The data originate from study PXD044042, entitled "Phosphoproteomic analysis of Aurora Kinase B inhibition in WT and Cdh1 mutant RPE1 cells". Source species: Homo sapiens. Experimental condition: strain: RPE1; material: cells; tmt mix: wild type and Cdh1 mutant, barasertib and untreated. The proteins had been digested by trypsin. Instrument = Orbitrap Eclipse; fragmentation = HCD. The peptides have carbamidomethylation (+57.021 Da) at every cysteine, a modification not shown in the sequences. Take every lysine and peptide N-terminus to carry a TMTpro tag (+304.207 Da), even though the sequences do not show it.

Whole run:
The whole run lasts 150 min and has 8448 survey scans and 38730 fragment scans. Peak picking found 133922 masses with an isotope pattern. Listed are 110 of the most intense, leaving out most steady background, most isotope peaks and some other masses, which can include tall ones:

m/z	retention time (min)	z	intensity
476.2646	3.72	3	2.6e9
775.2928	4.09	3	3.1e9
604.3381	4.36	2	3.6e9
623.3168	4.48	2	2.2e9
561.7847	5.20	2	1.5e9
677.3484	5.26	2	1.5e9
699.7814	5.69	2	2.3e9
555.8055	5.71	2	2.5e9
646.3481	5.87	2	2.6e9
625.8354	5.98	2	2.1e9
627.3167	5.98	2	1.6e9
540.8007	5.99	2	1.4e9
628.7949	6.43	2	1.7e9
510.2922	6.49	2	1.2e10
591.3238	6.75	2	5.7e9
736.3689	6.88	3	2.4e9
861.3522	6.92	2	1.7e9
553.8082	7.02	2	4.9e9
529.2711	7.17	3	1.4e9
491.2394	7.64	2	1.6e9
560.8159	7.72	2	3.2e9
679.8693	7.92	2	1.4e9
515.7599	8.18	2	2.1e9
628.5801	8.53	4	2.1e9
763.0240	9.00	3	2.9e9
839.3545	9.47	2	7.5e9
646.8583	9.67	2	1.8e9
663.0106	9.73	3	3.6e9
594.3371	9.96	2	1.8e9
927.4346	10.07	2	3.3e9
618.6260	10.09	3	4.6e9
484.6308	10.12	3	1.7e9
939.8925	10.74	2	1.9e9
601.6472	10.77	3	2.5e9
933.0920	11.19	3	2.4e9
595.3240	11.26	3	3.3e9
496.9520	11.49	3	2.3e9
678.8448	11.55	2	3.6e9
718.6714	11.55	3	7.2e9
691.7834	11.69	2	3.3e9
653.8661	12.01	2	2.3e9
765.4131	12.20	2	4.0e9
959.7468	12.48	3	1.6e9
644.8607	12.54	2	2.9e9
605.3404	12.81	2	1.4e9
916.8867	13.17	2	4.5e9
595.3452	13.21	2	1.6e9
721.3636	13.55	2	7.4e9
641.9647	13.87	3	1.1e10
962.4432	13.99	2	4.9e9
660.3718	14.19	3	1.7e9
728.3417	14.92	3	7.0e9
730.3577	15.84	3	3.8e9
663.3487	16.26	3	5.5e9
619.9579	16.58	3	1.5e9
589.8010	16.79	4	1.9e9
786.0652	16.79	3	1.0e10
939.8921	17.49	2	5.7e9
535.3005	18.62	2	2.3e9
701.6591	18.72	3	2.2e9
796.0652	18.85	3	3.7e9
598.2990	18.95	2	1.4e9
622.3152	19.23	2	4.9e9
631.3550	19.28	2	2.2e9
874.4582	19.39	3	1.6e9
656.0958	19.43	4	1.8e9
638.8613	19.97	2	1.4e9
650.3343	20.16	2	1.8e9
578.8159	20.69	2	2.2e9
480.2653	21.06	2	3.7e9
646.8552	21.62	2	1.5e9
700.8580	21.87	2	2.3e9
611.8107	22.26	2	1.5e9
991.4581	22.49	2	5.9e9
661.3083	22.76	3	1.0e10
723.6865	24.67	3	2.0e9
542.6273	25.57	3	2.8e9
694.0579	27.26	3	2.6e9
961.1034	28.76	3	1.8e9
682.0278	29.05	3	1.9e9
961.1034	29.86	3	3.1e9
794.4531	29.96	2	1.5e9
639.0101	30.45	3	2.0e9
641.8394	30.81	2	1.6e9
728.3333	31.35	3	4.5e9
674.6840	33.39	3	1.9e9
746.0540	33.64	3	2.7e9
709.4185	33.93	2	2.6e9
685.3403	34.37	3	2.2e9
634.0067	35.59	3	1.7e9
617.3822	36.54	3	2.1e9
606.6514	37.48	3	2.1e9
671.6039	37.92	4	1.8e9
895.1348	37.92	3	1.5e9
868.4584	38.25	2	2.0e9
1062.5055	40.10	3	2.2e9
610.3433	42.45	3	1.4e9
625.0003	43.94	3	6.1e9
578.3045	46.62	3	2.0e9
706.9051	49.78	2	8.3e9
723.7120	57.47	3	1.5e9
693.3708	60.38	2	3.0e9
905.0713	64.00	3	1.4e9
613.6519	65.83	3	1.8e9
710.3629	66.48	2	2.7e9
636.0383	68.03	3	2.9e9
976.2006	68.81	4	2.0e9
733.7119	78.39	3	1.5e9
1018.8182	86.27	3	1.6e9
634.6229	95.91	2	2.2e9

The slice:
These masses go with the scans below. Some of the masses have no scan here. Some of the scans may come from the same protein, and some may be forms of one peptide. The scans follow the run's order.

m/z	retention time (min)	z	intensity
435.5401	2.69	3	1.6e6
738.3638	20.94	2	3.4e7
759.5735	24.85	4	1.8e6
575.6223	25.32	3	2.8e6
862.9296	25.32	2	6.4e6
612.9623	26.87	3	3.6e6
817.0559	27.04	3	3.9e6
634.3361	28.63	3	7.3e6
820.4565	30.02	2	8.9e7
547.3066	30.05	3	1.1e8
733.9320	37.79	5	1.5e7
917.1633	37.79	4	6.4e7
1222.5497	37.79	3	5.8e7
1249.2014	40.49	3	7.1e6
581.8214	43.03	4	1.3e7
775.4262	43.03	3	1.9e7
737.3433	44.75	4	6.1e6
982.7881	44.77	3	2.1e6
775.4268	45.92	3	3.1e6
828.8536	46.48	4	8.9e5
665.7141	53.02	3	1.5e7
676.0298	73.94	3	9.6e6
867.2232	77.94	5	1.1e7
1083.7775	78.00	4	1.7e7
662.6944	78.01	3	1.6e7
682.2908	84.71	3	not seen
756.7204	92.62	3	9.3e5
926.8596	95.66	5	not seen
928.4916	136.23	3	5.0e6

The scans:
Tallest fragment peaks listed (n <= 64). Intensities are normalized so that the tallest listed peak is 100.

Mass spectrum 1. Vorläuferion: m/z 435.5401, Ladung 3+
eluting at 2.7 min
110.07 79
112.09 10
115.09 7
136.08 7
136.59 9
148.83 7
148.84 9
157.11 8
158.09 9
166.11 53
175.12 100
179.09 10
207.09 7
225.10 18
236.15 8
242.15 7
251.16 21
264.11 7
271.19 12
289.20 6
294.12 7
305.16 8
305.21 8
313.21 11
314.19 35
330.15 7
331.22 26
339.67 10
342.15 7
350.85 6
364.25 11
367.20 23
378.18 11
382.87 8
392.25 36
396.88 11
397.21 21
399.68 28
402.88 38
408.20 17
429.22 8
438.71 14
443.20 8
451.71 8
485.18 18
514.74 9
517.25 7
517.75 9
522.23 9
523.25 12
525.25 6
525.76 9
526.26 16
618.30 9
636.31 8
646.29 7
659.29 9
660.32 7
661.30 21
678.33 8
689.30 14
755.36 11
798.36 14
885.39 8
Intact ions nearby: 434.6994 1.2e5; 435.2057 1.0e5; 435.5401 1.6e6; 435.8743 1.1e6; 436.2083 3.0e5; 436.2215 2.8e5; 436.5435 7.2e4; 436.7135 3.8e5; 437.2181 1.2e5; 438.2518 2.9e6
Interpreted peaks: y1 +R at 175.12; y2 +R at 331.22; y2^2 at 166.11; y4^2 +YD at 305.16; b1 +S at 392.25; y1-H2O at 157.11; y1-NH3 at 158.09; y2-H2O at 313.21; y2-NH3 at 314.19; y3-NH3 at 429.22; y5-H3PO4 at 678.33; y5-H3PO4^2 at 339.67; y6-H3PO4^2 at 408.20; b5-H3PO4^2 at 438.71; a1 at 364.25; prec-H3PO4^3 at 402.88; imm. H at 110.07; imm. R-NH3 at 112.09; imm. Y at 136.08; intact tag at 305.21
Rank 1: SHS[+79.9663]YDRR (confidence 0.99)
Source protein: Serine/Arginine-related protein 53 (RSRC1, Q96IZ7)

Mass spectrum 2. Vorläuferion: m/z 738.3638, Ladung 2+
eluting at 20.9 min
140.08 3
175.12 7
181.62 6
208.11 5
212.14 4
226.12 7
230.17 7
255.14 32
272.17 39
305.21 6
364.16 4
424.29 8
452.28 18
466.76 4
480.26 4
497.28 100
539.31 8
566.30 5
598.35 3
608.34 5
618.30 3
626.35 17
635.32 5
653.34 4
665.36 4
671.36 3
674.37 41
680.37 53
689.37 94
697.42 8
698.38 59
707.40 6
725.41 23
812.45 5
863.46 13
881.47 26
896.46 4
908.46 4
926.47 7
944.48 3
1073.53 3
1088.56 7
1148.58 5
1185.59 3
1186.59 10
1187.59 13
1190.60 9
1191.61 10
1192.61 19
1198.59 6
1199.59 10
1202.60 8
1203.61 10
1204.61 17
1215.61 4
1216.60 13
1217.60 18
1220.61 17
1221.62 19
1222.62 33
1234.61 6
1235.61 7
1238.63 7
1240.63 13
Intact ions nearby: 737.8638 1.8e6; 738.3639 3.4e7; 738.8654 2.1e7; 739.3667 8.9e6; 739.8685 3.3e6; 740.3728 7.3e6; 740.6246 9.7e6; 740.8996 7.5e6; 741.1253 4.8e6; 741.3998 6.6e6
Interpreted peaks: y1 +R at 175.12; y2 +P at 272.17; y4 +PQ at 497.28; b1 +F at 452.28; b2 +S at 539.31; b3 +S at 626.35; b4 +V at 725.41; b5 +S at 812.45; y2-NH3 at 255.14; y4-NH3 at 480.26; y5-H3PO4 at 566.30; y6-H3PO4 at 653.34; y9-H3PO4 at 926.47; b3-H2O at 608.34; b4-H2O at 707.40; b6-H3PO4 at 881.47; a1 at 424.29; a3 at 598.35; a4 at 697.42; prec-H3PO4^2 at 689.37; int. PQ at 226.12; intact tag at 305.21
Rank 1: FSSVSS[+79.9663]PQPR (confidence 0.99)
Source protein: NHS-like protein 3 (NHSL3, Q9P206)

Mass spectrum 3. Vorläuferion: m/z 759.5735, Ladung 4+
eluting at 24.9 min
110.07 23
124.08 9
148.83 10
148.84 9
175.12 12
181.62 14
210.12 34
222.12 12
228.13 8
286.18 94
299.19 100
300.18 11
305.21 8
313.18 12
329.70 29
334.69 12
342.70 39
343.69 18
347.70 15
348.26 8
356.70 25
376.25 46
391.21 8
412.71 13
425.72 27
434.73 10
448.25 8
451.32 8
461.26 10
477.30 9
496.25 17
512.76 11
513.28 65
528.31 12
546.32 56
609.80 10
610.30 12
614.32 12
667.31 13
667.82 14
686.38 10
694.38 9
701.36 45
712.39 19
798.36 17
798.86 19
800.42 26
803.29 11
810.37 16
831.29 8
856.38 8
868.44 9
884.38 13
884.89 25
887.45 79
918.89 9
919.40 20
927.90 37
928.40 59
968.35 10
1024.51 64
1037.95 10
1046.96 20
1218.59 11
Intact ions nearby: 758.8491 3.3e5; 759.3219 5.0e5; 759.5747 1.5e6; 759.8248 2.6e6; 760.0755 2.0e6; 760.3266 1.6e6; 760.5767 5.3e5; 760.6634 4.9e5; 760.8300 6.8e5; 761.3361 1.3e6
Interpreted peaks: y1 +R at 175.12; y5 at 513.28; y6 +T at 614.32; y7 +S at 701.36; y8 +V at 800.42; y9 +S at 887.45; y10 +H at 1024.51; y10^2 at 512.76; y12 +GH at 1218.59; y12^2 at 609.80; y13^2 +D at 667.31; y15^2 +FD at 798.36; y17^2 +GD at 884.38; y18^2 +S at 927.90; b1 +A at 376.25; b2 +T at 477.30; y5-NH3 at 496.25; y18-H2O^2 at 918.89; b3-H3PO4 at 546.32; b5-H3PO4 at 810.37; a1 at 348.26; imm. H at 110.07; intact tag at 305.21; y12^2 isotope at 610.30; y13^2 isotope at 667.82; y15^2 isotope at 798.86; y17^2 isotope at 884.89; y18^2 isotope at 928.40
Rank 1: ATS[+79.9663]PS[+79.9663]SSVSGDFDDGHHSVSTPGPSR (confidence 0.50); else ATS[+79.9663]PSSS[+79.9663]VSGDFDDGHHSVSTPGPSR (confidence 0.20); else ATS[+79.9663]PSS[+79.9663]SVSGDFDDGHHSVSTPGPSR (confidence 0.20); else ATS[+79.9663]PSSSVS[+79.9663]GDFDDGHHSVSTPGPSR (confidence 0.05)
Positional isomers that this scan does not fully resolve.
Source protein: Protein polybromo-1 (PBRM1, Q86U86)

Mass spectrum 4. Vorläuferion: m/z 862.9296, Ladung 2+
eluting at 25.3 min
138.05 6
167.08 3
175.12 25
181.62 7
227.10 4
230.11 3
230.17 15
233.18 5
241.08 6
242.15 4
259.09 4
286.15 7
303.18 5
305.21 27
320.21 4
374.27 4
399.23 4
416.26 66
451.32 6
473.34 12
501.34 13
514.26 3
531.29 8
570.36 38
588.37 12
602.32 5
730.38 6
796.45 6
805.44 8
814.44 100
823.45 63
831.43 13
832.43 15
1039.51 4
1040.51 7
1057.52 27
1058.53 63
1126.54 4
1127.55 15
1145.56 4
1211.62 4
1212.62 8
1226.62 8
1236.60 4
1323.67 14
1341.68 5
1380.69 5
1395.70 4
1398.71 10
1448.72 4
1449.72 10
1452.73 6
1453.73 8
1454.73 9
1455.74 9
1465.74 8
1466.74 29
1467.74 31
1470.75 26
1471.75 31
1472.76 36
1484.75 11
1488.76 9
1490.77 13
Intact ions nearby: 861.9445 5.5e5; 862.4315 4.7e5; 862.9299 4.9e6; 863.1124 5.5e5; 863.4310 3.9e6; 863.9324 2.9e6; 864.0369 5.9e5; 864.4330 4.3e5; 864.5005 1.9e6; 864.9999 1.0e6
Interpreted peaks: y1 +R at 175.12; y2 +Q at 303.18; y3 +L at 416.26; y4 +D at 531.29; y5 +A at 602.32; y6 +Q at 730.38; y7 +T at 831.43; y9 +PE at 1057.52; b2 +PV at 501.34; y2-NH3 at 286.15; y3-NH3 at 399.23; y4-NH3 at 514.26; y9-H2O at 1039.51; y10-H3PO4 at 1126.54; b3-H3PO4 at 570.36; b5-H3PO4 at 796.45; b9-H3PO4 at 1211.62; a1 at 374.27; a2 at 473.34; intact tag at 305.21
Rank 1: PVS[+79.9663]PETQADLQR (confidence 0.99)
Source protein: NHS-like protein 3 (NHSL3, Q9P206)

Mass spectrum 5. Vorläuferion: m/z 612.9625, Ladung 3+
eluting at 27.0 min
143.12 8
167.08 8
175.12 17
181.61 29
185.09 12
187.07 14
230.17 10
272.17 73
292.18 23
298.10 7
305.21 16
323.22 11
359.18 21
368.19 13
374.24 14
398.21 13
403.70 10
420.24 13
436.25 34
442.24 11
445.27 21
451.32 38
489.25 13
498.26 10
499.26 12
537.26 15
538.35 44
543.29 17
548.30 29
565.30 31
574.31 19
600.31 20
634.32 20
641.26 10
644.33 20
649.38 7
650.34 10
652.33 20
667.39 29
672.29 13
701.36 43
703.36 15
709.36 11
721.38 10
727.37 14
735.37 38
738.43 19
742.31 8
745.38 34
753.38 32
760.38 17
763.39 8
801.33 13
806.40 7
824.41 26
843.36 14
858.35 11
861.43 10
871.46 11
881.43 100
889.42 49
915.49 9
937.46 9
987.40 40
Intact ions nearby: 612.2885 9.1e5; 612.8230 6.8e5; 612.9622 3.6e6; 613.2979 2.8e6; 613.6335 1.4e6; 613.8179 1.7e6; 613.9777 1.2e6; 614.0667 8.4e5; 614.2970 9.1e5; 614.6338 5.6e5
Interpreted peaks: y1 +R at 175.12; y2 +P at 272.17; y5 +TTS[+79.9663] at 641.26; y6 +T at 742.31; y7 +T at 843.36; b1 +M at 436.25; b2 +E at 565.30; b3 +S at 652.33; b4 +T at 753.38; b5 +A at 824.41; b6 +G at 881.43; y4-H3PO4 at 442.24; y5-H3PO4 at 543.29; y6-H3PO4 at 644.33; y7-H3PO4 at 745.38; y9-H3PO4 at 915.49; b3-H2O at 634.32; b4-H2O at 735.37; b5-H2O at 806.40; intact tag at 305.21
Rank 1: MESTAGITTTTS[+79.9663]PR (confidence 0.95)
Source protein: RB1-inducible coiled-coil protein 1 (RB1CC1, Q8TDY2)

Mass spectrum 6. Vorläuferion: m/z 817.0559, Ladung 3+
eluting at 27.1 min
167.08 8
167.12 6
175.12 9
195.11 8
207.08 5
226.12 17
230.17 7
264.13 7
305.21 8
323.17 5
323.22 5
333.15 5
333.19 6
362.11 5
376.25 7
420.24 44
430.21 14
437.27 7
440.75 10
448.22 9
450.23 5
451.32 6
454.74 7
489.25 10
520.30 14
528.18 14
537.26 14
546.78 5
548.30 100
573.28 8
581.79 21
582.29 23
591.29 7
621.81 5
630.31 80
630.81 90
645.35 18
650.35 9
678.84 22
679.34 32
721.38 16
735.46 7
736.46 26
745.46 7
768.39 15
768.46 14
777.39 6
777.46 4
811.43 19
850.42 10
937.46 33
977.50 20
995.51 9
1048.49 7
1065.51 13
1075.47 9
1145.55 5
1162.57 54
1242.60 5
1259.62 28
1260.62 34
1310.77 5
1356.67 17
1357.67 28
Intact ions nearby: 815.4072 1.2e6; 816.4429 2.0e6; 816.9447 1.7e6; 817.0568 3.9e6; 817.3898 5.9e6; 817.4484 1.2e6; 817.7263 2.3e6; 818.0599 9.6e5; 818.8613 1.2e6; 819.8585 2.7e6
Interpreted peaks: y1 +R at 175.12; y4 +STS at 450.23; y5 +S at 537.26; y6 +L at 650.35; y7 +A at 721.38; y8 +E at 850.42; y9 +S at 937.46; y10 +Q at 1065.51; y11 +P at 1162.57; y11^2 at 581.79; y12 +P at 1259.62; y12^2 at 630.31; y13 +P at 1356.67; y13^2 at 678.84; b1 +D at 420.24; b2 +Q at 548.30; b3 +P at 645.35; y10-NH3 at 1048.49; y11-NH3^2 at 573.28; y12-NH3 at 1242.60; b5-H3PO4 at 811.43; b7-H3PO4 at 995.51; b7-H2O at 1075.47; a2 at 520.30; int. PP-CO at 167.12; int. PP at 195.11; int. QP at 226.12; int. QPP at 323.17; int. PPS[+79.9663] at 362.11; intact tag at 305.21; y11^2 isotope at 582.29; y12^2 isotope at 630.81; y13^2 isotope at 679.34; y12 isotope at 1260.62
Rank 1: DQPPS[+79.9663]PSPPPQSEALSSTSR (confidence 0.98)
Source protein: Vacuolar fusion protein MON1 homolog B (MON1B, Q7L1V2)

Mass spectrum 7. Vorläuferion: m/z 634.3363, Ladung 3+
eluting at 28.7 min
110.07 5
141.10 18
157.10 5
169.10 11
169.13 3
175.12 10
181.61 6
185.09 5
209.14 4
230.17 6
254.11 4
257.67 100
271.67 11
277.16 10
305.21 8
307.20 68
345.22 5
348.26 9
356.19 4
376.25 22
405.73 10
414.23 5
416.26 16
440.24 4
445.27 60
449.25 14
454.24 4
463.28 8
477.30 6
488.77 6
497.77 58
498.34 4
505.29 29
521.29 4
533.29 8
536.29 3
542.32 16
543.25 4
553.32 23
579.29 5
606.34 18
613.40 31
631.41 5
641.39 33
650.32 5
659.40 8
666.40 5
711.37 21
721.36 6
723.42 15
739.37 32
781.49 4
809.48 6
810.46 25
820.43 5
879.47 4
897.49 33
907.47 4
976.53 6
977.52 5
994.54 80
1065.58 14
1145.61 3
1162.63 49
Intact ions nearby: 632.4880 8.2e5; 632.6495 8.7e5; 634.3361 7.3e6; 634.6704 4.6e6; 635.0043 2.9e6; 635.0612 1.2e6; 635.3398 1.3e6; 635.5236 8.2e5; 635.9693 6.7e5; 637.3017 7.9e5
Interpreted peaks: y1 +R at 175.12; y3 +AV at 345.22; y4 +A at 416.26; y5 +H at 553.32; y5^2 at 277.16; y6 +L at 666.40; y7 +G at 723.42; y8 +S at 810.46; y8^2 at 405.73; y9 +S at 897.49; y9^2 at 449.25; y10 +P at 994.54; y10^2 at 497.77; y11 +A at 1065.58; y11^2 at 533.29; y12 +P at 1162.63; b1 +A at 376.25; b2 +S[+79.9663] at 543.25; b4 +PV at 739.37; b6 +PA at 907.47; y5-NH3 at 536.29; y9-H2O at 879.47; y9-H2O^2 at 440.24; y10-H2O at 976.53; y10-NH3 at 977.52; y10-H2O^2 at 488.77; y12-NH3 at 1145.61; b2-H3PO4 at 445.27; b3-H3PO4 at 542.32; b4-H3PO4 at 641.39; b4-H2O at 721.36; b6-H3PO4 at 809.48; a1 at 348.26; a4 at 711.37; int. PA-CO at 141.10; int. PS-CO at 157.10; int. PA at 169.10; int. PS at 185.09; int. PSSGLH at 579.29; imm. H at 110.07; intact tag at 305.21
Rank 1: AS[+79.9663]PVPAPSSGLHAAVR (confidence 0.99)
Source protein: NHS-like protein 3 (NHSL3, Q9P206)

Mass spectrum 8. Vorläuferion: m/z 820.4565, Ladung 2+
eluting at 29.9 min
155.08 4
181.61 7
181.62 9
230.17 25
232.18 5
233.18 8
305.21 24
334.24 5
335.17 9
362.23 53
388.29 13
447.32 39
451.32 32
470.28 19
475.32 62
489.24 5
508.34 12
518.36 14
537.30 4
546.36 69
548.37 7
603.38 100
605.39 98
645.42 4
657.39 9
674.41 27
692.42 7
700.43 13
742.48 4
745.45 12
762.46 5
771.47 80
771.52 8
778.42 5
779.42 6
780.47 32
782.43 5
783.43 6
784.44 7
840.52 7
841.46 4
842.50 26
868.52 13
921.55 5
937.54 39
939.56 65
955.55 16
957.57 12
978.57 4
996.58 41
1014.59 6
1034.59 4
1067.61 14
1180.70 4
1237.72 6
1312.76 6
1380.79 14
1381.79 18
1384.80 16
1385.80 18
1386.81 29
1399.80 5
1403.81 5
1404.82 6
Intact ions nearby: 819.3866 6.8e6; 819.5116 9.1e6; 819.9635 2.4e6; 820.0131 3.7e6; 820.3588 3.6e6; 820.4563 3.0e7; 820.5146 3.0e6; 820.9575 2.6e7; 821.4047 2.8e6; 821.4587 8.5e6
Interpreted peaks: y1 +K at 451.32; y2 +G at 508.34; y3 +P at 605.39; b1 +G at 362.23; b2 +L at 475.32; b3 +A at 546.36; b4 +G at 603.38; b5 +P at 700.43; b7 +PA at 868.52; y4-H3PO4 at 674.41; y5-H3PO4 at 745.45; y6-H3PO4 at 842.50; y7-H3PO4 at 939.56; y7-H3PO4^2 at 470.28; y8-H3PO4 at 996.58; y9-H3PO4 at 1067.61; y10-H3PO4 at 1180.70; b8-H3PO4 at 937.54; b9-H3PO4 at 1034.59; a1 at 334.24; a2 at 447.32; a3 at 518.36; a7 at 840.52; prec-H3PO4^2 at 771.47; int. GP at 155.08; intact tag at 305.21
Rank 1: GLAGPPAS[+79.9663]PGK (confidence 0.99)
Source protein: NHS-like protein 3 (NHSL3, Q9P206)

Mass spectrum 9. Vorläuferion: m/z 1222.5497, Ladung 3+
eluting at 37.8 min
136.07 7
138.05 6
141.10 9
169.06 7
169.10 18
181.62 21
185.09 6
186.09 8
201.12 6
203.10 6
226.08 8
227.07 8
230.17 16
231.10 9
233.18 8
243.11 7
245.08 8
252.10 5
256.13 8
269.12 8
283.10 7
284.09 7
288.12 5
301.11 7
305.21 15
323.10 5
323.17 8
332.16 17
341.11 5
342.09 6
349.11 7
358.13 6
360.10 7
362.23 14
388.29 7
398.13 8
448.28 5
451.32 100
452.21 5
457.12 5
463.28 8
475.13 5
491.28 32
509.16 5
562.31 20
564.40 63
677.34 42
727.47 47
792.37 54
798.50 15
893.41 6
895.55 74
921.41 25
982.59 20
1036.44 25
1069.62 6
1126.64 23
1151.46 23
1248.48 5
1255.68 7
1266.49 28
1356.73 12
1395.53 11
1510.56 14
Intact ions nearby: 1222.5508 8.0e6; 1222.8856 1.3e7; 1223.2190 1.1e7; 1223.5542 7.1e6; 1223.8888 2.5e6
Interpreted peaks: y1 +K at 451.32; y2 +L at 564.40; y3 +Y at 727.47; y4 +A at 798.50; y5 +P at 895.55; y5^2 at 448.28; y6 +S at 982.59; y7 +S at 1069.62; y8 +G at 1126.64; y9 +E at 1255.68; y10 +T at 1356.73; b1 +G at 362.23; b2 +E at 491.28; b3 +A at 562.31; b4 +D at 677.34; b5 +D at 792.37; b6 +E at 921.41; b7 +D at 1036.44; b8 +D at 1151.46; b9 +D at 1266.49; b10 +E at 1395.53; b11 +D at 1510.56; b9-H2O at 1248.48; a2 at 463.28; a6 at 893.41; int. PA-CO at 141.10; int. PA at 169.10; int. SP at 185.09; int. GQ at 186.09; int. TV at 201.12; int. TE-CO at 203.10; int. DE-H2O at 227.07; int. TE at 231.10; int. NQ at 243.11; int. DE at 245.08; int. SPA at 256.13; int. TEG at 288.12; int. DGQ at 301.11; int. PAY at 332.16; int. DDE-H2O at 342.09; int. QDN at 358.13; int. DDE at 360.10; int. DDED at 475.13; imm. Y at 136.07; intact tag at 305.21
Rank 1: GEADDEDDDEDGQDNQGTVTEGSSPAYLK (confidence 0.99)
Source protein: Protein polybromo-1 (PBRM1, Q86U86)

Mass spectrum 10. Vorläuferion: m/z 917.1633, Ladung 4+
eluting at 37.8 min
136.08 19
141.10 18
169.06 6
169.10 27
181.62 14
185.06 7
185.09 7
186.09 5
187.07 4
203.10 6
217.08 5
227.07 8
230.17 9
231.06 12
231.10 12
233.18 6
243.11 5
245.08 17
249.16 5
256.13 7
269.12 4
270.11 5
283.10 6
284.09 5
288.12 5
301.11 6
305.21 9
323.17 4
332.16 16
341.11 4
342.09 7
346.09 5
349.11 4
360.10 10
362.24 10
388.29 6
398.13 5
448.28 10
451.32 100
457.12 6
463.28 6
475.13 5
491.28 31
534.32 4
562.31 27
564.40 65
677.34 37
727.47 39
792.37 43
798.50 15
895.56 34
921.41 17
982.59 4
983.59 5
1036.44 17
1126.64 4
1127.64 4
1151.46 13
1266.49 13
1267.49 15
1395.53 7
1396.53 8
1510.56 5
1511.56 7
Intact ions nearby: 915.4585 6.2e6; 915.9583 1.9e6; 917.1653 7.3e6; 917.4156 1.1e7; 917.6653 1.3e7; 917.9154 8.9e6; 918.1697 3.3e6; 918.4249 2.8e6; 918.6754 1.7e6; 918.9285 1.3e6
Same neutral mass as scan 9, at another charge and at about the same time. Recurring here: scan 9's y1, y2, y3, y4, y5, y5^2, y6 and y8.
Interpreted peaks: y1 +K at 451.32; y2 +L at 564.40; y3 +Y at 727.47; y4 +A at 798.50; y5 +P at 895.56; y5^2 at 448.28; y6 +S at 982.59; y8 +GS at 1126.64; b1 +G at 362.24; b2 +E at 491.28; b3 +A at 562.31; b4 +D at 677.34; b5 +D at 792.37; b6 +E at 921.41; b7 +D at 1036.44; b8 +D at 1151.46; b9 +D at 1266.49; b10 +E at 1395.53; b11 +D at 1510.56; a2 at 463.28; a3 at 534.32; int. PA-CO at 141.10; int. PA at 169.10; int. SP at 185.09; int. GQ at 186.09; int. AD at 187.07; int. TE-CO at 203.10; int. DE-CO at 217.08; int. DE-H2O at 227.07; int. DD at 231.06; int. TE at 231.10; int. NQ at 243.11; int. DE at 245.08; int. SPA at 256.13; int. TEG-H2O at 270.11; int. TEG at 288.12; int. DGQ at 301.11; int. PAY at 332.16; int. DDE-H2O at 342.09; int. DDD at 346.09; int. DDE at 360.10; int. DDED at 475.13; imm. Y at 136.08; intact tag at 305.21; y6 isotope at 983.59; y8 isotope at 1127.64; b9 isotope at 1267.49; b10 isotope at 1396.53; b11 isotope at 1511.56
Rank 1: GEADDEDDDEDGQDNQGTVTEGSSPAYLK (confidence 0.99)
Source protein: Protein polybromo-1 (PBRM1, Q86U86)

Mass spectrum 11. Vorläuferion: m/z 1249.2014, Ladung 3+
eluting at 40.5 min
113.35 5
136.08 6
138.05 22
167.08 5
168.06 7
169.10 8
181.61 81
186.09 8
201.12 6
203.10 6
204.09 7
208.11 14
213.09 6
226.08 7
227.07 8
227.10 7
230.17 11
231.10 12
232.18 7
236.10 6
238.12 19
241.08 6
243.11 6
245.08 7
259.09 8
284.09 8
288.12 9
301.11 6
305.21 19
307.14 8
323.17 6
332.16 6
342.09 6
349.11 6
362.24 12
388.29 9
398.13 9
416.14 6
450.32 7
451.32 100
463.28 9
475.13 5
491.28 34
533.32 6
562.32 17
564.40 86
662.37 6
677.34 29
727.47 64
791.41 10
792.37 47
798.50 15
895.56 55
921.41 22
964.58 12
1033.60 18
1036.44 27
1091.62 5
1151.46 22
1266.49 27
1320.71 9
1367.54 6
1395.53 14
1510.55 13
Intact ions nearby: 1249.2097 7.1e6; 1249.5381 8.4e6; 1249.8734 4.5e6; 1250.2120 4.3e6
Compared with scan 9, this peptide measures about 79.96 Da heavier. Shared peaks include that scan's b9, b10, b11, y1, y2, y3, y4 and y5.
Interpreted peaks: y1 +K at 451.32; y2 +L at 564.40; y3 +Y at 727.47; y4 +A at 798.50; y5 +P at 895.56; b1 +G at 362.24; b2 +E at 491.28; b3 +A at 562.32; b4 +D at 677.34; b5 +D at 792.37; b6 +E at 921.41; b7 +D at 1036.44; b8 +D at 1151.46; b9 +D at 1266.49; b10 +E at 1395.53; b11 +D at 1510.55; y6-H3PO4 at 964.58; a2 at 463.28; a10 at 1367.54; int. PA at 169.10; int. GQ at 186.09; int. TV at 201.12; int. TE-CO at 203.10; int. TE-H2O at 213.09; int. DE-H2O at 227.07; int. TE at 231.10; int. NQ at 243.11; int. DE at 245.08; int. TEG at 288.12; int. DGQ at 301.11; int. PAY at 332.16; int. DGQD at 416.14; int. DDED at 475.13; imm. Y at 136.08; intact tag at 305.21
Rank 1: GEADDEDDDEDGQDNQGTVTEGSS[+79.9663]PAYLK (confidence 0.95)
Source protein: Protein polybromo-1 (PBRM1, Q86U86)

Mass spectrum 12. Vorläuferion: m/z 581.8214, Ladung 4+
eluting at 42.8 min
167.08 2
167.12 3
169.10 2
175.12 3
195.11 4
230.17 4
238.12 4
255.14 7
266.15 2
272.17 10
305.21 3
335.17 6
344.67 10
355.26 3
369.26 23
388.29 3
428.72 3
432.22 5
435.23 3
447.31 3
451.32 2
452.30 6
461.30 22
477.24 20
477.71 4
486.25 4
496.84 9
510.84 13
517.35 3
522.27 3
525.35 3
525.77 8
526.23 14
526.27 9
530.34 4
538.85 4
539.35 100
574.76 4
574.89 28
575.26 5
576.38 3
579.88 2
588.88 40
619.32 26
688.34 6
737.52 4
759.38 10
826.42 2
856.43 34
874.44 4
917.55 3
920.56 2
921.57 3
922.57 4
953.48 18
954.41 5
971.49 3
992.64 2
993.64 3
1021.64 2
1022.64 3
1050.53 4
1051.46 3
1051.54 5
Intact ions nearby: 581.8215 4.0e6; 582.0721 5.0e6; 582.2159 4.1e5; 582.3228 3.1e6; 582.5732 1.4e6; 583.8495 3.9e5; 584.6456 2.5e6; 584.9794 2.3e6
Interpreted peaks: y1 +R at 175.12; y2 +P at 272.17; y3 +Y at 435.23; y4 +S at 522.27; y5 +P at 619.32; y8 +PAS[+79.9663] at 954.41; y8^2 at 477.71; y9 +P at 1051.46; y9^2 at 526.23; y10^2 +P at 574.76; b1 +K at 737.52; b1^2 at 369.26; b3^2 +PS at 461.30; b4^2 +V at 510.84; b5^2 +G at 539.35; b6^2 +V at 588.88; y2-NH3 at 255.14; y6-H3PO4 at 688.34; y6-H3PO4^2 at 344.67; y7-H3PO4 at 759.38; y8-H3PO4 at 856.43; y8-H3PO4^2 at 428.72; y9-H3PO4 at 953.48; y9-H3PO4^2 at 477.24; y10-H3PO4 at 1050.53; y10-H3PO4^2 at 525.77; b3-H2O^2 at 452.30; b5-H2O^2 at 530.34; b6-H2O^2 at 579.88; int. PP-CO at 167.12; int. PA at 169.10; int. PP at 195.11; int. PPA at 266.15; intact tag at 305.21; y10-H3PO4^2 isotope at 526.27; y10^2 isotope at 575.26; y10-H3PO4 isotope at 1051.54
Rank 1: KPSVGVPPPAS[+79.9663]PSYPR (confidence 0.99)
Source protein: NHS-like protein 3 (NHSL3, Q9P206)

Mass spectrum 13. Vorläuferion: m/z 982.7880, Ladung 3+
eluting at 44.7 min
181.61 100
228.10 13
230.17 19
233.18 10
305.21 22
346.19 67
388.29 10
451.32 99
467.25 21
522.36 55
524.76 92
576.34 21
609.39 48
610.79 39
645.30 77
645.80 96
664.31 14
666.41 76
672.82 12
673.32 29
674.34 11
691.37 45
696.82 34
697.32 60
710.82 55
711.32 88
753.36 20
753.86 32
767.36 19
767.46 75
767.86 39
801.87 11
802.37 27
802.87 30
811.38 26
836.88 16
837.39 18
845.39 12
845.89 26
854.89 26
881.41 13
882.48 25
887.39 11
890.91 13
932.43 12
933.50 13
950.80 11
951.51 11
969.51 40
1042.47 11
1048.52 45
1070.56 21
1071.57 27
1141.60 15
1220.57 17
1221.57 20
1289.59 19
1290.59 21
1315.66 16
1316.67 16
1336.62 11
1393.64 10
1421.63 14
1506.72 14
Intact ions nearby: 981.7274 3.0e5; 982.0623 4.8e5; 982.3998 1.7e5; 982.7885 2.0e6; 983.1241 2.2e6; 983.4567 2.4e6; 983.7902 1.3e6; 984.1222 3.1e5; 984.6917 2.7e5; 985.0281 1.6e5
Interpreted peaks: y1 +K at 451.32; y2 +A at 522.36; y3 +S at 609.39; y4 +G at 666.41; y5 +T at 767.46; y6 +D at 882.48; y7 +S at 969.51; y8 +T at 1070.56; y9 +A at 1141.60; y11 +SS at 1315.66; b2 +RD at 576.34; b3 +D at 691.37; b3^2 at 346.19; b5 +IE at 933.50; b5^2 at 467.25; b6 +D at 1048.52; b6^2 at 524.76; b8 +GD at 1220.57; b8^2 at 610.79; y7-H2O at 951.51; y14-H2O^2 at 854.89; b3-NH3 at 674.34; b9-H3PO4 at 1289.59; b9-H3PO4^2 at 645.30; b10-H3PO4^2 at 710.82; b11-H3PO4^2 at 767.36; intact tag at 305.21; b9-H3PO4^2 isotope at 645.80; b10-H3PO4^2 isotope at 711.32; y8 isotope at 1071.57; b8 isotope at 1221.57; b9-H3PO4 isotope at 1290.59; y11 isotope at 1316.67
Rank 1: RDDIEDGDS[+79.9663]MISSATSDTGSAK (confidence 0.99)
Source protein: Protein polybromo-1 (PBRM1, Q86U86)

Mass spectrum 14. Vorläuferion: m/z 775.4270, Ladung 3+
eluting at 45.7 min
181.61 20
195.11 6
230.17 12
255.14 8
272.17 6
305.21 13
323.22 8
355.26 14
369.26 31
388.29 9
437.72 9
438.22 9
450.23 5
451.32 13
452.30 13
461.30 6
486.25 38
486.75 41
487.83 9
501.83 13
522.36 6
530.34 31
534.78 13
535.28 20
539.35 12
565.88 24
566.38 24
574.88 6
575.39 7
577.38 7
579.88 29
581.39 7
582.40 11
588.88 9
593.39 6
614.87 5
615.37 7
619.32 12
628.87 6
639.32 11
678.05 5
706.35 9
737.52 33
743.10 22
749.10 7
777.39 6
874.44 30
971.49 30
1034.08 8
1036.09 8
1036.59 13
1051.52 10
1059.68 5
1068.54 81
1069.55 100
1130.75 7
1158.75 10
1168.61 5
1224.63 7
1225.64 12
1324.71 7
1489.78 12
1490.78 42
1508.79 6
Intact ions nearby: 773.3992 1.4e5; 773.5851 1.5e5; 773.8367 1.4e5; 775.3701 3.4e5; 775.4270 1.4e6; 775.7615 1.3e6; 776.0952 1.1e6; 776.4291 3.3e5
Same neutral mass as scan 12, in a different charge state, but 3 min later. A modification may sit on another residue here, which would move the fragments between the two sites. The peaks in common include scan 12's b1, b1^2, y2 and y5.
Interpreted peaks: y2 +PR at 272.17; y5 +PSY at 619.32; y6 +S at 706.35; y7 +A at 777.39; y8 +P at 874.44; y8^2 at 437.72; y9 +P at 971.49; y9^2 at 486.25; y10 +P at 1068.54; y10^2 at 534.78; y12 +GV at 1224.63; b1 +K at 737.52; b1^2 at 369.26; b6^2 at 628.87; y2-NH3 at 255.14; y10-NH3 at 1051.52; y15-H3PO4 at 1489.78; b3-H3PO4^2 at 452.30; b4-H3PO4^2 at 501.83; b5-H3PO4 at 1059.68; b5-H3PO4^2 at 530.34; b6-H3PO4 at 1158.75; b6-H3PO4^2 at 579.88; int. PP at 195.11; int. PPPAS at 450.23; intact tag at 305.21; y8^2 isotope at 438.22; y9^2 isotope at 486.75; y10 isotope at 1069.55
Rank 1: KPS[+79.9663]VGVPPPASPSYPR (confidence 0.99)
Source protein: NHS-like protein 3 (NHSL3, Q9P206)

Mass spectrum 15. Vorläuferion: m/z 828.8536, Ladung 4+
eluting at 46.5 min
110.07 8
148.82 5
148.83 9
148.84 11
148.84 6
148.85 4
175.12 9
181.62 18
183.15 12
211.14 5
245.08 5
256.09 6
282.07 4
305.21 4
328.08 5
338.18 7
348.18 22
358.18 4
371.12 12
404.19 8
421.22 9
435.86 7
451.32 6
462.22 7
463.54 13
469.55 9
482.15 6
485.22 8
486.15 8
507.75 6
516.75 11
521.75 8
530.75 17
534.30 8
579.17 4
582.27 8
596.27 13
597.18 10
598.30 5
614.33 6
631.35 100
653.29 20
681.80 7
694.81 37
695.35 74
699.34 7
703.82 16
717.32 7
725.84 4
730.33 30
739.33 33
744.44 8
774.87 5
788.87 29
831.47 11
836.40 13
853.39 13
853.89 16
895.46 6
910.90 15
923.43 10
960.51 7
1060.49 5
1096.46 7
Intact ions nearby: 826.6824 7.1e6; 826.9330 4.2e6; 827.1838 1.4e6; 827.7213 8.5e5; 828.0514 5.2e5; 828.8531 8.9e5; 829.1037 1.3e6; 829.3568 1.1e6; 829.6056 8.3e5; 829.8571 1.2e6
Interpreted peaks: y1 +R at 175.12; y2 +Y at 338.18; y3 +M[+15.9949] at 485.22; y4 +I at 598.30; y5 +P at 695.35; y5^2 at 348.18; y7 +SI at 895.46; b3 +SCF at 699.34; b4 +H at 836.40; b5 +S at 923.43; b5^2 at 462.22; b6 +H at 1060.49; b6^2 at 530.75; b7^2 +M at 596.27; b8^2 +N at 653.29; b8^3 at 435.86; b9^2 +T at 703.82; b9^3 at 469.55; b10^2 +A at 739.33; b11^2 +V at 788.87; b12^2 +E at 853.39; b13^2 +D at 910.90; y3-CH4SO at 421.22; y4-CH4SO at 534.30; y5-CH4SO at 631.35; y6-CH4SO at 744.44; y7-CH4SO at 831.47; y8-CH4SO at 960.51; b6-H2O^2 at 521.75; b9-H2O^2 at 694.81; b10-H2O^2 at 730.33; int. IP-CO at 183.15; int. IP at 211.14; int. ED at 245.08; int. PIM[+15.9949] at 358.18; imm. H at 110.07; intact tag at 305.21; b12^2 isotope at 853.89
Rank 1: SCFHSHMNTAVEDAS[+79.9663]DDESIPIM[+15.9949]YR (confidence 0.85); else SCFHSHMNTAVEDASDDES[+79.9663]IPIM[+15.9949]YR (confidence 0.10)
Positional isomers that this scan does not fully resolve.
Source protein: ZZ-type zinc finger-containing protein 3 (ZZZ3, Q8IYH5)

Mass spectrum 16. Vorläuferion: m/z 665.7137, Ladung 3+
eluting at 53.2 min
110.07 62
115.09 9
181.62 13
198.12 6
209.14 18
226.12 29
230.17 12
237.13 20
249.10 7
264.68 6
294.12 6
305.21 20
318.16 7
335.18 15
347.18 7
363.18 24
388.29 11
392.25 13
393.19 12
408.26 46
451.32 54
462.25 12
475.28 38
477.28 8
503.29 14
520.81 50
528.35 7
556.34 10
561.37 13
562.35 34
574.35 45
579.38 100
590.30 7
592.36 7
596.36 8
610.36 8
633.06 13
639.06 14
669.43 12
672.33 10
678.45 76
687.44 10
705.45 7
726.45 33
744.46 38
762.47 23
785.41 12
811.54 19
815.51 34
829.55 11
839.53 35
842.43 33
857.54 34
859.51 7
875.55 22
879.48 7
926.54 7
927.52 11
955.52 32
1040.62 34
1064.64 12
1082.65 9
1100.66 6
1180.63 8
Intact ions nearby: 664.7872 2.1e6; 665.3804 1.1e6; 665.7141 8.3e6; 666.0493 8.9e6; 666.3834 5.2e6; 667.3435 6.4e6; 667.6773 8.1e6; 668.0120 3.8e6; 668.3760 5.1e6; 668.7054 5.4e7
Interpreted peaks: y1 +K at 451.32; y2 +Q at 579.38; y3 +V at 678.45; y4 +H at 815.51; y4^2 at 408.26; y6 +PQ at 1040.62; y6^2 at 520.81; b1 +S at 392.25; b3 +T[+79.9663]V at 672.33; b4 +L at 785.41; b5 +G at 842.43; b6 +L at 955.52; b8 +PQ at 1180.63; y2-H2O at 561.37; y2-NH3 at 562.35; y5-NH3 at 926.54; b2-H3PO4 at 475.28; b3-H3PO4 at 574.35; b4-H3PO4 at 687.44; b5-H3PO4 at 744.46; b6-H3PO4 at 857.54; b8-H3PO4 at 1082.65; b9-H3PO4^2 at 610.36; a6 at 927.52; prec-H3PO4^3 at 633.06; int. PQ-CO at 198.12; int. HV-CO at 209.14; int. PQ at 226.12; int. HV at 237.13; int. PQH at 363.18; int. PQHV at 462.25; int. PQHVQ at 590.30; imm. H at 110.07; intact tag at 305.21
Rank 1: ST[+79.9663]VLGLPQHVQK (confidence 0.95); else S[+79.9663]TVLGLPQHVQK (confidence 0.05)
Positional isomers that this scan does not fully resolve.
Source protein: NHS-like protein 3 (NHSL3, Q9P206)

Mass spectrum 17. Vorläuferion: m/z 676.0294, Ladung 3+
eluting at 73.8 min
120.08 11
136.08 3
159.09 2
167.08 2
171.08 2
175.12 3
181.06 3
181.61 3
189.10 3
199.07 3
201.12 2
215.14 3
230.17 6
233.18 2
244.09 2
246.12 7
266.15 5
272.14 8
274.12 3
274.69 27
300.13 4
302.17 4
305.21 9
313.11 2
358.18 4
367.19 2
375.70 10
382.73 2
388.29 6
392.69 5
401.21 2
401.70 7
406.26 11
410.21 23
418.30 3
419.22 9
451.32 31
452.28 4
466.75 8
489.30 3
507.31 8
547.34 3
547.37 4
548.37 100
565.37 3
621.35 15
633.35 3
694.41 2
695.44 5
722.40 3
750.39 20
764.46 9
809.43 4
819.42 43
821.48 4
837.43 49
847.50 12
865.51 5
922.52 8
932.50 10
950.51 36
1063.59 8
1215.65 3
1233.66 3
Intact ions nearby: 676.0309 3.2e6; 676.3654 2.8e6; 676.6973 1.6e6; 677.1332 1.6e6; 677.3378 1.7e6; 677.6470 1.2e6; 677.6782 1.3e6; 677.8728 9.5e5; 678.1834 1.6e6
Interpreted peaks: y1 +K at 451.32; y2 +P at 548.37; y2^2 at 274.69; y3 +F at 695.44; b1 +T at 406.26; b2 +T at 507.31; b3 +N at 621.35; b4 +E at 750.39; b5 +S at 837.43; b6 +L at 950.51; b7 +L at 1063.59; y4-H3PO4 at 764.46; y4-H3PO4^2 at 382.73; y5-H3PO4 at 865.51; b2-H2O at 489.30; b5-H2O at 819.42; b6-H2O at 932.50; b9-H3PO4 at 1233.66; a4 at 722.40; a5 at 809.43; a6 at 922.52; int. SL at 201.12; int. LT at 215.14; int. NE at 244.09; imm. F at 120.08; intact tag at 305.21
Rank 1: TTNESLLTS[+79.9663]FPK (confidence 0.95)
Source protein: RB1-inducible coiled-coil protein 1 (RB1CC1, Q8TDY2)

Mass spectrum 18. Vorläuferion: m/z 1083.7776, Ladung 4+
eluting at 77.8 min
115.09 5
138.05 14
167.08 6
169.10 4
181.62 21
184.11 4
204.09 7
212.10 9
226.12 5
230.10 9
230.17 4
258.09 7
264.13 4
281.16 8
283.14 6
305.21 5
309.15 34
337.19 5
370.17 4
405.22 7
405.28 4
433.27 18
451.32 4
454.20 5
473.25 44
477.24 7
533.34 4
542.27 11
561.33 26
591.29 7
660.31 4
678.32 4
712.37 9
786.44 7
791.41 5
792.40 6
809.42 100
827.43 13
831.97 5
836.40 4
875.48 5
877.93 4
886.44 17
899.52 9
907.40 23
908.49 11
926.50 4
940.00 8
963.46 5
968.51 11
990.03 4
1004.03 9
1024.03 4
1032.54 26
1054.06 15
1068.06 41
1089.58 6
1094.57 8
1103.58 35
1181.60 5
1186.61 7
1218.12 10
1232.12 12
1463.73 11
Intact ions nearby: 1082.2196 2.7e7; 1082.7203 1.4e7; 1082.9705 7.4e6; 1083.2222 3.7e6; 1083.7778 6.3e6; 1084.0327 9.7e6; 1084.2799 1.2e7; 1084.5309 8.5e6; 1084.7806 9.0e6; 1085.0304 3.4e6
Interpreted peaks: y5 at 473.25; y9 at 907.40; y9^2 at 454.20; b1 +Q at 433.27; b2 +Q at 561.33; b4 +PQ at 786.44; b5 +L at 899.52; b13^2 at 831.97; b14^2 +S at 875.48; b15^2 +E at 940.00; b16^2 +G at 968.51; b17^2 +A at 1004.03; b18^2 +G at 1032.54; b19^2 +A at 1068.06; b20^2 +A at 1103.58; b22^2 +PC at 1232.12; y6-H3PO4 at 542.27; y8-H3PO4 at 712.37; y9-H3PO4 at 809.42; y9-H3PO4^2 at 405.22; y10-H3PO4 at 908.49; y11-H3PO4 at 1094.57; y12-H3PO4 at 1181.60; y15-H3PO4 at 1463.73; y18-H3PO4^2 at 886.44; b18-NH3^2 at 1024.03; a1 at 405.28; a2 at 533.34; int. AP at 169.10; int. PN-CO at 184.11; int. PN at 212.10; int. QP at 226.12; int. PC-CO at 230.10; int. PC at 258.09; int. NPA at 283.14; int. PPN at 309.15; int. PANS at 370.17; int. PPNPA at 477.24; int. PPNPAN at 591.29; intact tag at 305.21
Rank 1: QQPQLPRPPTTGGSEGAGAAPCPPNPANSWVPGLS[+79.9663]PGGSR (confidence 0.99)
Source protein: NHS-like protein 3 (NHSL3, Q9P206)

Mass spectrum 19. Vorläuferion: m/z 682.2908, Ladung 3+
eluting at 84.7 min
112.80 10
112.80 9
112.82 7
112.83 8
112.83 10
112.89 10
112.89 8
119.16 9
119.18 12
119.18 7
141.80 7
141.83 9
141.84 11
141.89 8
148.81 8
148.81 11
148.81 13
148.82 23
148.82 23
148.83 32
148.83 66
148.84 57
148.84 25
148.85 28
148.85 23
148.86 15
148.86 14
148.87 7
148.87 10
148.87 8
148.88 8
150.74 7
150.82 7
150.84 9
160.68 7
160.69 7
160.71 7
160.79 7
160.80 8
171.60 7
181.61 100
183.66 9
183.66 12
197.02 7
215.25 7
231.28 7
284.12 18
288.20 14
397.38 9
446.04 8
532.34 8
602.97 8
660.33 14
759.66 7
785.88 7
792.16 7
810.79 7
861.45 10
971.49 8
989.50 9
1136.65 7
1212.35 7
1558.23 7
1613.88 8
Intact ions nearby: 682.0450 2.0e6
Interpreted peaks: none
Rank 1: unassigned

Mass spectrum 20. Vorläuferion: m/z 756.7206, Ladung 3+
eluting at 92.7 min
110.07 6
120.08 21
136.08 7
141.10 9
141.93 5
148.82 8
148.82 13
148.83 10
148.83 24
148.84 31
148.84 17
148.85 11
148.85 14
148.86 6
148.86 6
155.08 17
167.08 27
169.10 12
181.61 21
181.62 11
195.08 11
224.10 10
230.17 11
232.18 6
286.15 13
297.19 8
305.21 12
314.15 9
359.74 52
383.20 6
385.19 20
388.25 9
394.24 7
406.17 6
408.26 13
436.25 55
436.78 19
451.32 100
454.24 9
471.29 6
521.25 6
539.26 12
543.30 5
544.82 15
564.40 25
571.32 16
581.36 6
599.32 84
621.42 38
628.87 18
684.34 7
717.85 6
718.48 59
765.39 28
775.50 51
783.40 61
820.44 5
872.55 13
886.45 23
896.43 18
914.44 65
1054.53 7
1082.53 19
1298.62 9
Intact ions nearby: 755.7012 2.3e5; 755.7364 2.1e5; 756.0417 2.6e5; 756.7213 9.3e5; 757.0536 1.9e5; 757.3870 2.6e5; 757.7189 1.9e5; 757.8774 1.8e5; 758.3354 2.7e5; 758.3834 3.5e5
Interpreted peaks: y1 +K at 451.32; y2 +I at 564.40; y3 +G at 621.42; y4 +P at 718.48; y4^2 at 359.74; y5 +G at 775.50; y5^2 at 388.25; y6 +P at 872.55; y6^2 at 436.78; b1 +M at 436.25; b2 +Y at 599.32; b4 +PS at 783.40; b5 +M at 914.44; b7 +PA at 1082.53; y7-H3PO4^2 at 471.29; y8-H3PO4^2 at 544.82; y10-H3PO4^2 at 628.87; b4-H2O at 765.39; b5-H2O at 896.43; b9-H3PO4 at 1298.62; a1 at 408.26; a2 at 571.32; a5 at 886.45; a7 at 1054.53; int. PA-CO at 141.10; int. PG at 155.08; int. PA at 169.10; imm. F at 120.08; imm. Y at 136.08; intact tag at 305.21
Rank 1: MYPSMPAFS[+79.9663]PGPGIK (confidence 0.99)
Source protein: Sterol regulatory element-binding protein 1 (SREBF1, P36956)

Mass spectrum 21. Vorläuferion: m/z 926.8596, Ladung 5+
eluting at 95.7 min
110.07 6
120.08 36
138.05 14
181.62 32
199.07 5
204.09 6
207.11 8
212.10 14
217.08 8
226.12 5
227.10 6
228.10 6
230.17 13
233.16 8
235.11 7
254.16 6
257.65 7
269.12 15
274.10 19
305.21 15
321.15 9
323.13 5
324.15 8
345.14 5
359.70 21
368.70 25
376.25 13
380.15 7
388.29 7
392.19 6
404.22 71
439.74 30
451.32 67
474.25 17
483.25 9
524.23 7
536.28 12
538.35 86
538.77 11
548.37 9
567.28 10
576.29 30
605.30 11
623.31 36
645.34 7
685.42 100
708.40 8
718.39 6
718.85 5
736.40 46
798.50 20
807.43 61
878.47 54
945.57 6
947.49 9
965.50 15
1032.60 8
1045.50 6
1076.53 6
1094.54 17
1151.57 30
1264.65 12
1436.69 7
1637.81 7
Interpreted peaks: y1 +K at 451.32; y2 +S at 538.35; y3 +F at 685.42; y4 +I at 798.50; y5 +F at 945.57; y6 +S at 1032.60; b1 +A at 376.25; b2 +C at 536.28; b3 +S at 623.31; b4 +L at 736.40; b5 +A at 807.43; b6 +A at 878.47; b7 +S at 965.50; b8 +E at 1094.54; b9 +G at 1151.57; b10 +L at 1264.65; b14 at 1637.81; b3-H2O at 605.30; b4-H2O at 718.39; b7-H2O at 947.49; b8-H2O at 1076.53; a4 at 708.40; int. SE-H2O at 199.07; int. SF-CO at 207.11; int. PN at 212.10; int. SE at 217.08; int. QP at 226.12; int. PE at 227.10; int. SF at 235.11; int. PR at 254.16; int. PNG at 269.12; int. SEG at 274.10; int. PPE at 324.15; int. ASEG at 345.14; int. PPEAE at 524.23; imm. F at 120.08; intact tag at 305.21
Rank 1: ACSLAASEGLSSAQPNGPPEAEPRPPQS[+79.9663]PASTASFIFSK (confidence 0.50); else ACSLAASEGLSSAQPNGPPEAEPRPPQSPAS[+79.9663]TASFIFSK (confidence 0.20); else ACSLAASEGLSSAQPNGPPEAEPRPPQSPAST[+79.9663]ASFIFSK (confidence 0.15)
Positional isomers that this scan does not fully resolve.
Source protein: NHS-like protein 3 (NHSL3, Q9P206)

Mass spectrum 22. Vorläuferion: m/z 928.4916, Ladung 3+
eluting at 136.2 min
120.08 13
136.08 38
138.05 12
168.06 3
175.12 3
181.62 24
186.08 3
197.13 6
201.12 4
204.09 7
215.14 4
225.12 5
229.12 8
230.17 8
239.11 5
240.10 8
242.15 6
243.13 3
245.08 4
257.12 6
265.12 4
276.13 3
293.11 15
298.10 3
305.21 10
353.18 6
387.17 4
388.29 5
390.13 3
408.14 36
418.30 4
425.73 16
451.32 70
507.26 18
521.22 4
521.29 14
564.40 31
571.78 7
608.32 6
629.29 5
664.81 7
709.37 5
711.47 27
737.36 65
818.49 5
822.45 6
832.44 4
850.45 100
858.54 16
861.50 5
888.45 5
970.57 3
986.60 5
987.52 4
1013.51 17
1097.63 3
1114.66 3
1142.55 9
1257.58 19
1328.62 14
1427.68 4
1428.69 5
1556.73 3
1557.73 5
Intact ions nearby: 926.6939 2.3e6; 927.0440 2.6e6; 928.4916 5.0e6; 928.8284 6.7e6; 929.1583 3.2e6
Interpreted peaks: y1 +K at 451.32; y2 +I at 564.40; y3 +F at 711.47; y4 +F at 858.54; y5 +Q at 986.60; y6 +Q at 1114.66; b2 +TD at 521.29; b3 +S at 608.32; b4 +E at 737.36; b5 +I at 850.45; b6 +Y at 1013.51; b7 +E at 1142.55; b8 +D at 1257.58; b9 +A at 1328.62; b10 +V at 1427.68; b11 +E at 1556.73; y6-NH3 at 1097.63; b5-H2O at 832.44; a4 at 709.37; a5 at 822.45; int. VE-CO at 201.12; int. EI-CO at 215.14; int. EI-H2O at 225.12; int. VE at 229.12; int. LQ at 242.15; int. EI at 243.13; int. ED at 245.08; int. QQ at 257.12; int. YE-CO at 265.12; int. QF at 276.13; int. YE at 293.11; int. YED-H2O at 390.13; int. YED at 408.14; int. IYED at 521.22; imm. F at 120.08; imm. Y at 136.08; intact tag at 305.21; b10 isotope at 1428.69; b11 isotope at 1557.73
Rank 1: TDSEIYEDAVELQQFFIK (confidence 0.99)
Source protein: Protein polybromo-1 (PBRM1, Q86U86)

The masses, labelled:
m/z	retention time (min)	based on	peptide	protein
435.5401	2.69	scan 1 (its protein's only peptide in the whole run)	SHS[+79.9663]YDRR	RSRC1 (rests on one peptide)
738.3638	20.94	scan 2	FSSVSS[+79.9663]PQPR	NHSL3
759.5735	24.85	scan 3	ATS[+79.9663]PS[+79.9663]SSVSGDFDDGHHSVSTPGPSR (site uncertain)	PBRM1
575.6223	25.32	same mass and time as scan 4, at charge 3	PVS[+79.9663]PETQADLQR	NHSL3
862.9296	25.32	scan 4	PVS[+79.9663]PETQADLQR	NHSL3
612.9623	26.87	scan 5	MESTAGITTTTS[+79.9663]PR	RB1CC1
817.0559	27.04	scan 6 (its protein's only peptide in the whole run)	DQPPS[+79.9663]PSPPPQSEALSSTSR	MON1B (rests on one peptide)
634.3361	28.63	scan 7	AS[+79.9663]PVPAPSSGLHAAVR	NHSL3
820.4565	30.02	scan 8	GLAGPPAS[+79.9663]PGK	NHSL3
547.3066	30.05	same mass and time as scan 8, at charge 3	GLAGPPAS[+79.9663]PGK	NHSL3
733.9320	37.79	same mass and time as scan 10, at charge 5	GEADDEDDDEDGQDNQGTVTEGSSPAYLK	PBRM1
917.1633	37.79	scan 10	GEADDEDDDEDGQDNQGTVTEGSSPAYLK	PBRM1
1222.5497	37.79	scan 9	GEADDEDDDEDGQDNQGTVTEGSSPAYLK	PBRM1
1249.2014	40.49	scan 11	GEADDEDDDEDGQDNQGTVTEGSS[+79.9663]PAYLK	PBRM1
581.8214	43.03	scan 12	KPSVGVPPPAS[+79.9663]PSYPR	NHSL3
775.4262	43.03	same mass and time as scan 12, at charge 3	KPSVGVPPPAS[+79.9663]PSYPR	NHSL3
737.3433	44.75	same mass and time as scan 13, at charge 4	RDDIEDGDS[+79.9663]MISSATSDTGSAK	PBRM1
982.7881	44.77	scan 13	RDDIEDGDS[+79.9663]MISSATSDTGSAK	PBRM1
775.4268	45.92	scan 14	KPS[+79.9663]VGVPPPASPSYPR	NHSL3
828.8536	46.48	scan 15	SCFHSHMNTAVEDAS[+79.9663]DDESIPIM[+15.9949]YR (site uncertain)	ZZZ3
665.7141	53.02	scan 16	ST[+79.9663]VLGLPQHVQK (site uncertain)	NHSL3
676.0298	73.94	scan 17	TTNESLLTS[+79.9663]FPK	RB1CC1
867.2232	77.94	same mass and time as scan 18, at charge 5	QQPQLPRPPTTGGSEGAGAAPCPPNPANSWVPGLS[+79.9663]PGGSR	NHSL3
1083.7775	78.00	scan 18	QQPQLPRPPTTGGSEGAGAAPCPPNPANSWVPGLS[+79.9663]PGGSR	NHSL3
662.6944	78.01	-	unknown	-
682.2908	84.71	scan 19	unknown	-
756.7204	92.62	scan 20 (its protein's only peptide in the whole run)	MYPSMPAFS[+79.9663]PGPGIK	SREBF1 (rests on one peptide)
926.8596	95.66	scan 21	ACSLAASEGLSSAQPNGPPEAEPRPPQS[+79.9663]PASTASFIFSK (site uncertain)	NHSL3
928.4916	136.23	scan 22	TDSEIYEDAVELQQFFIK	PBRM1

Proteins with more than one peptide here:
- Scans 2, 4, 7, 8, 12, 14, 16, 18 and 21: 8 peptides of NHS-like protein 3 (NHSL3, Q9P206). These scans cover residues 161-172, 337-346, 470-509, 538-548, 861-876, 879-917, 927-938 and 969-984 of its 1035 residues.
- Scans 3, 9, 10, 11, 13 and 22: 4 peptides of Protein polybromo-1 (PBRM1, Q86U86). These scans cover residues 8-33, 155-183, 490-511 and 857-874 of its 1689 residues.
- Scans 5 and 17: 2 peptides of RB1-inducible coiled-coil protein 1 (RB1CC1, Q8TDY2). These scans cover residues 249-260 and 656-669 of its 1594 residues.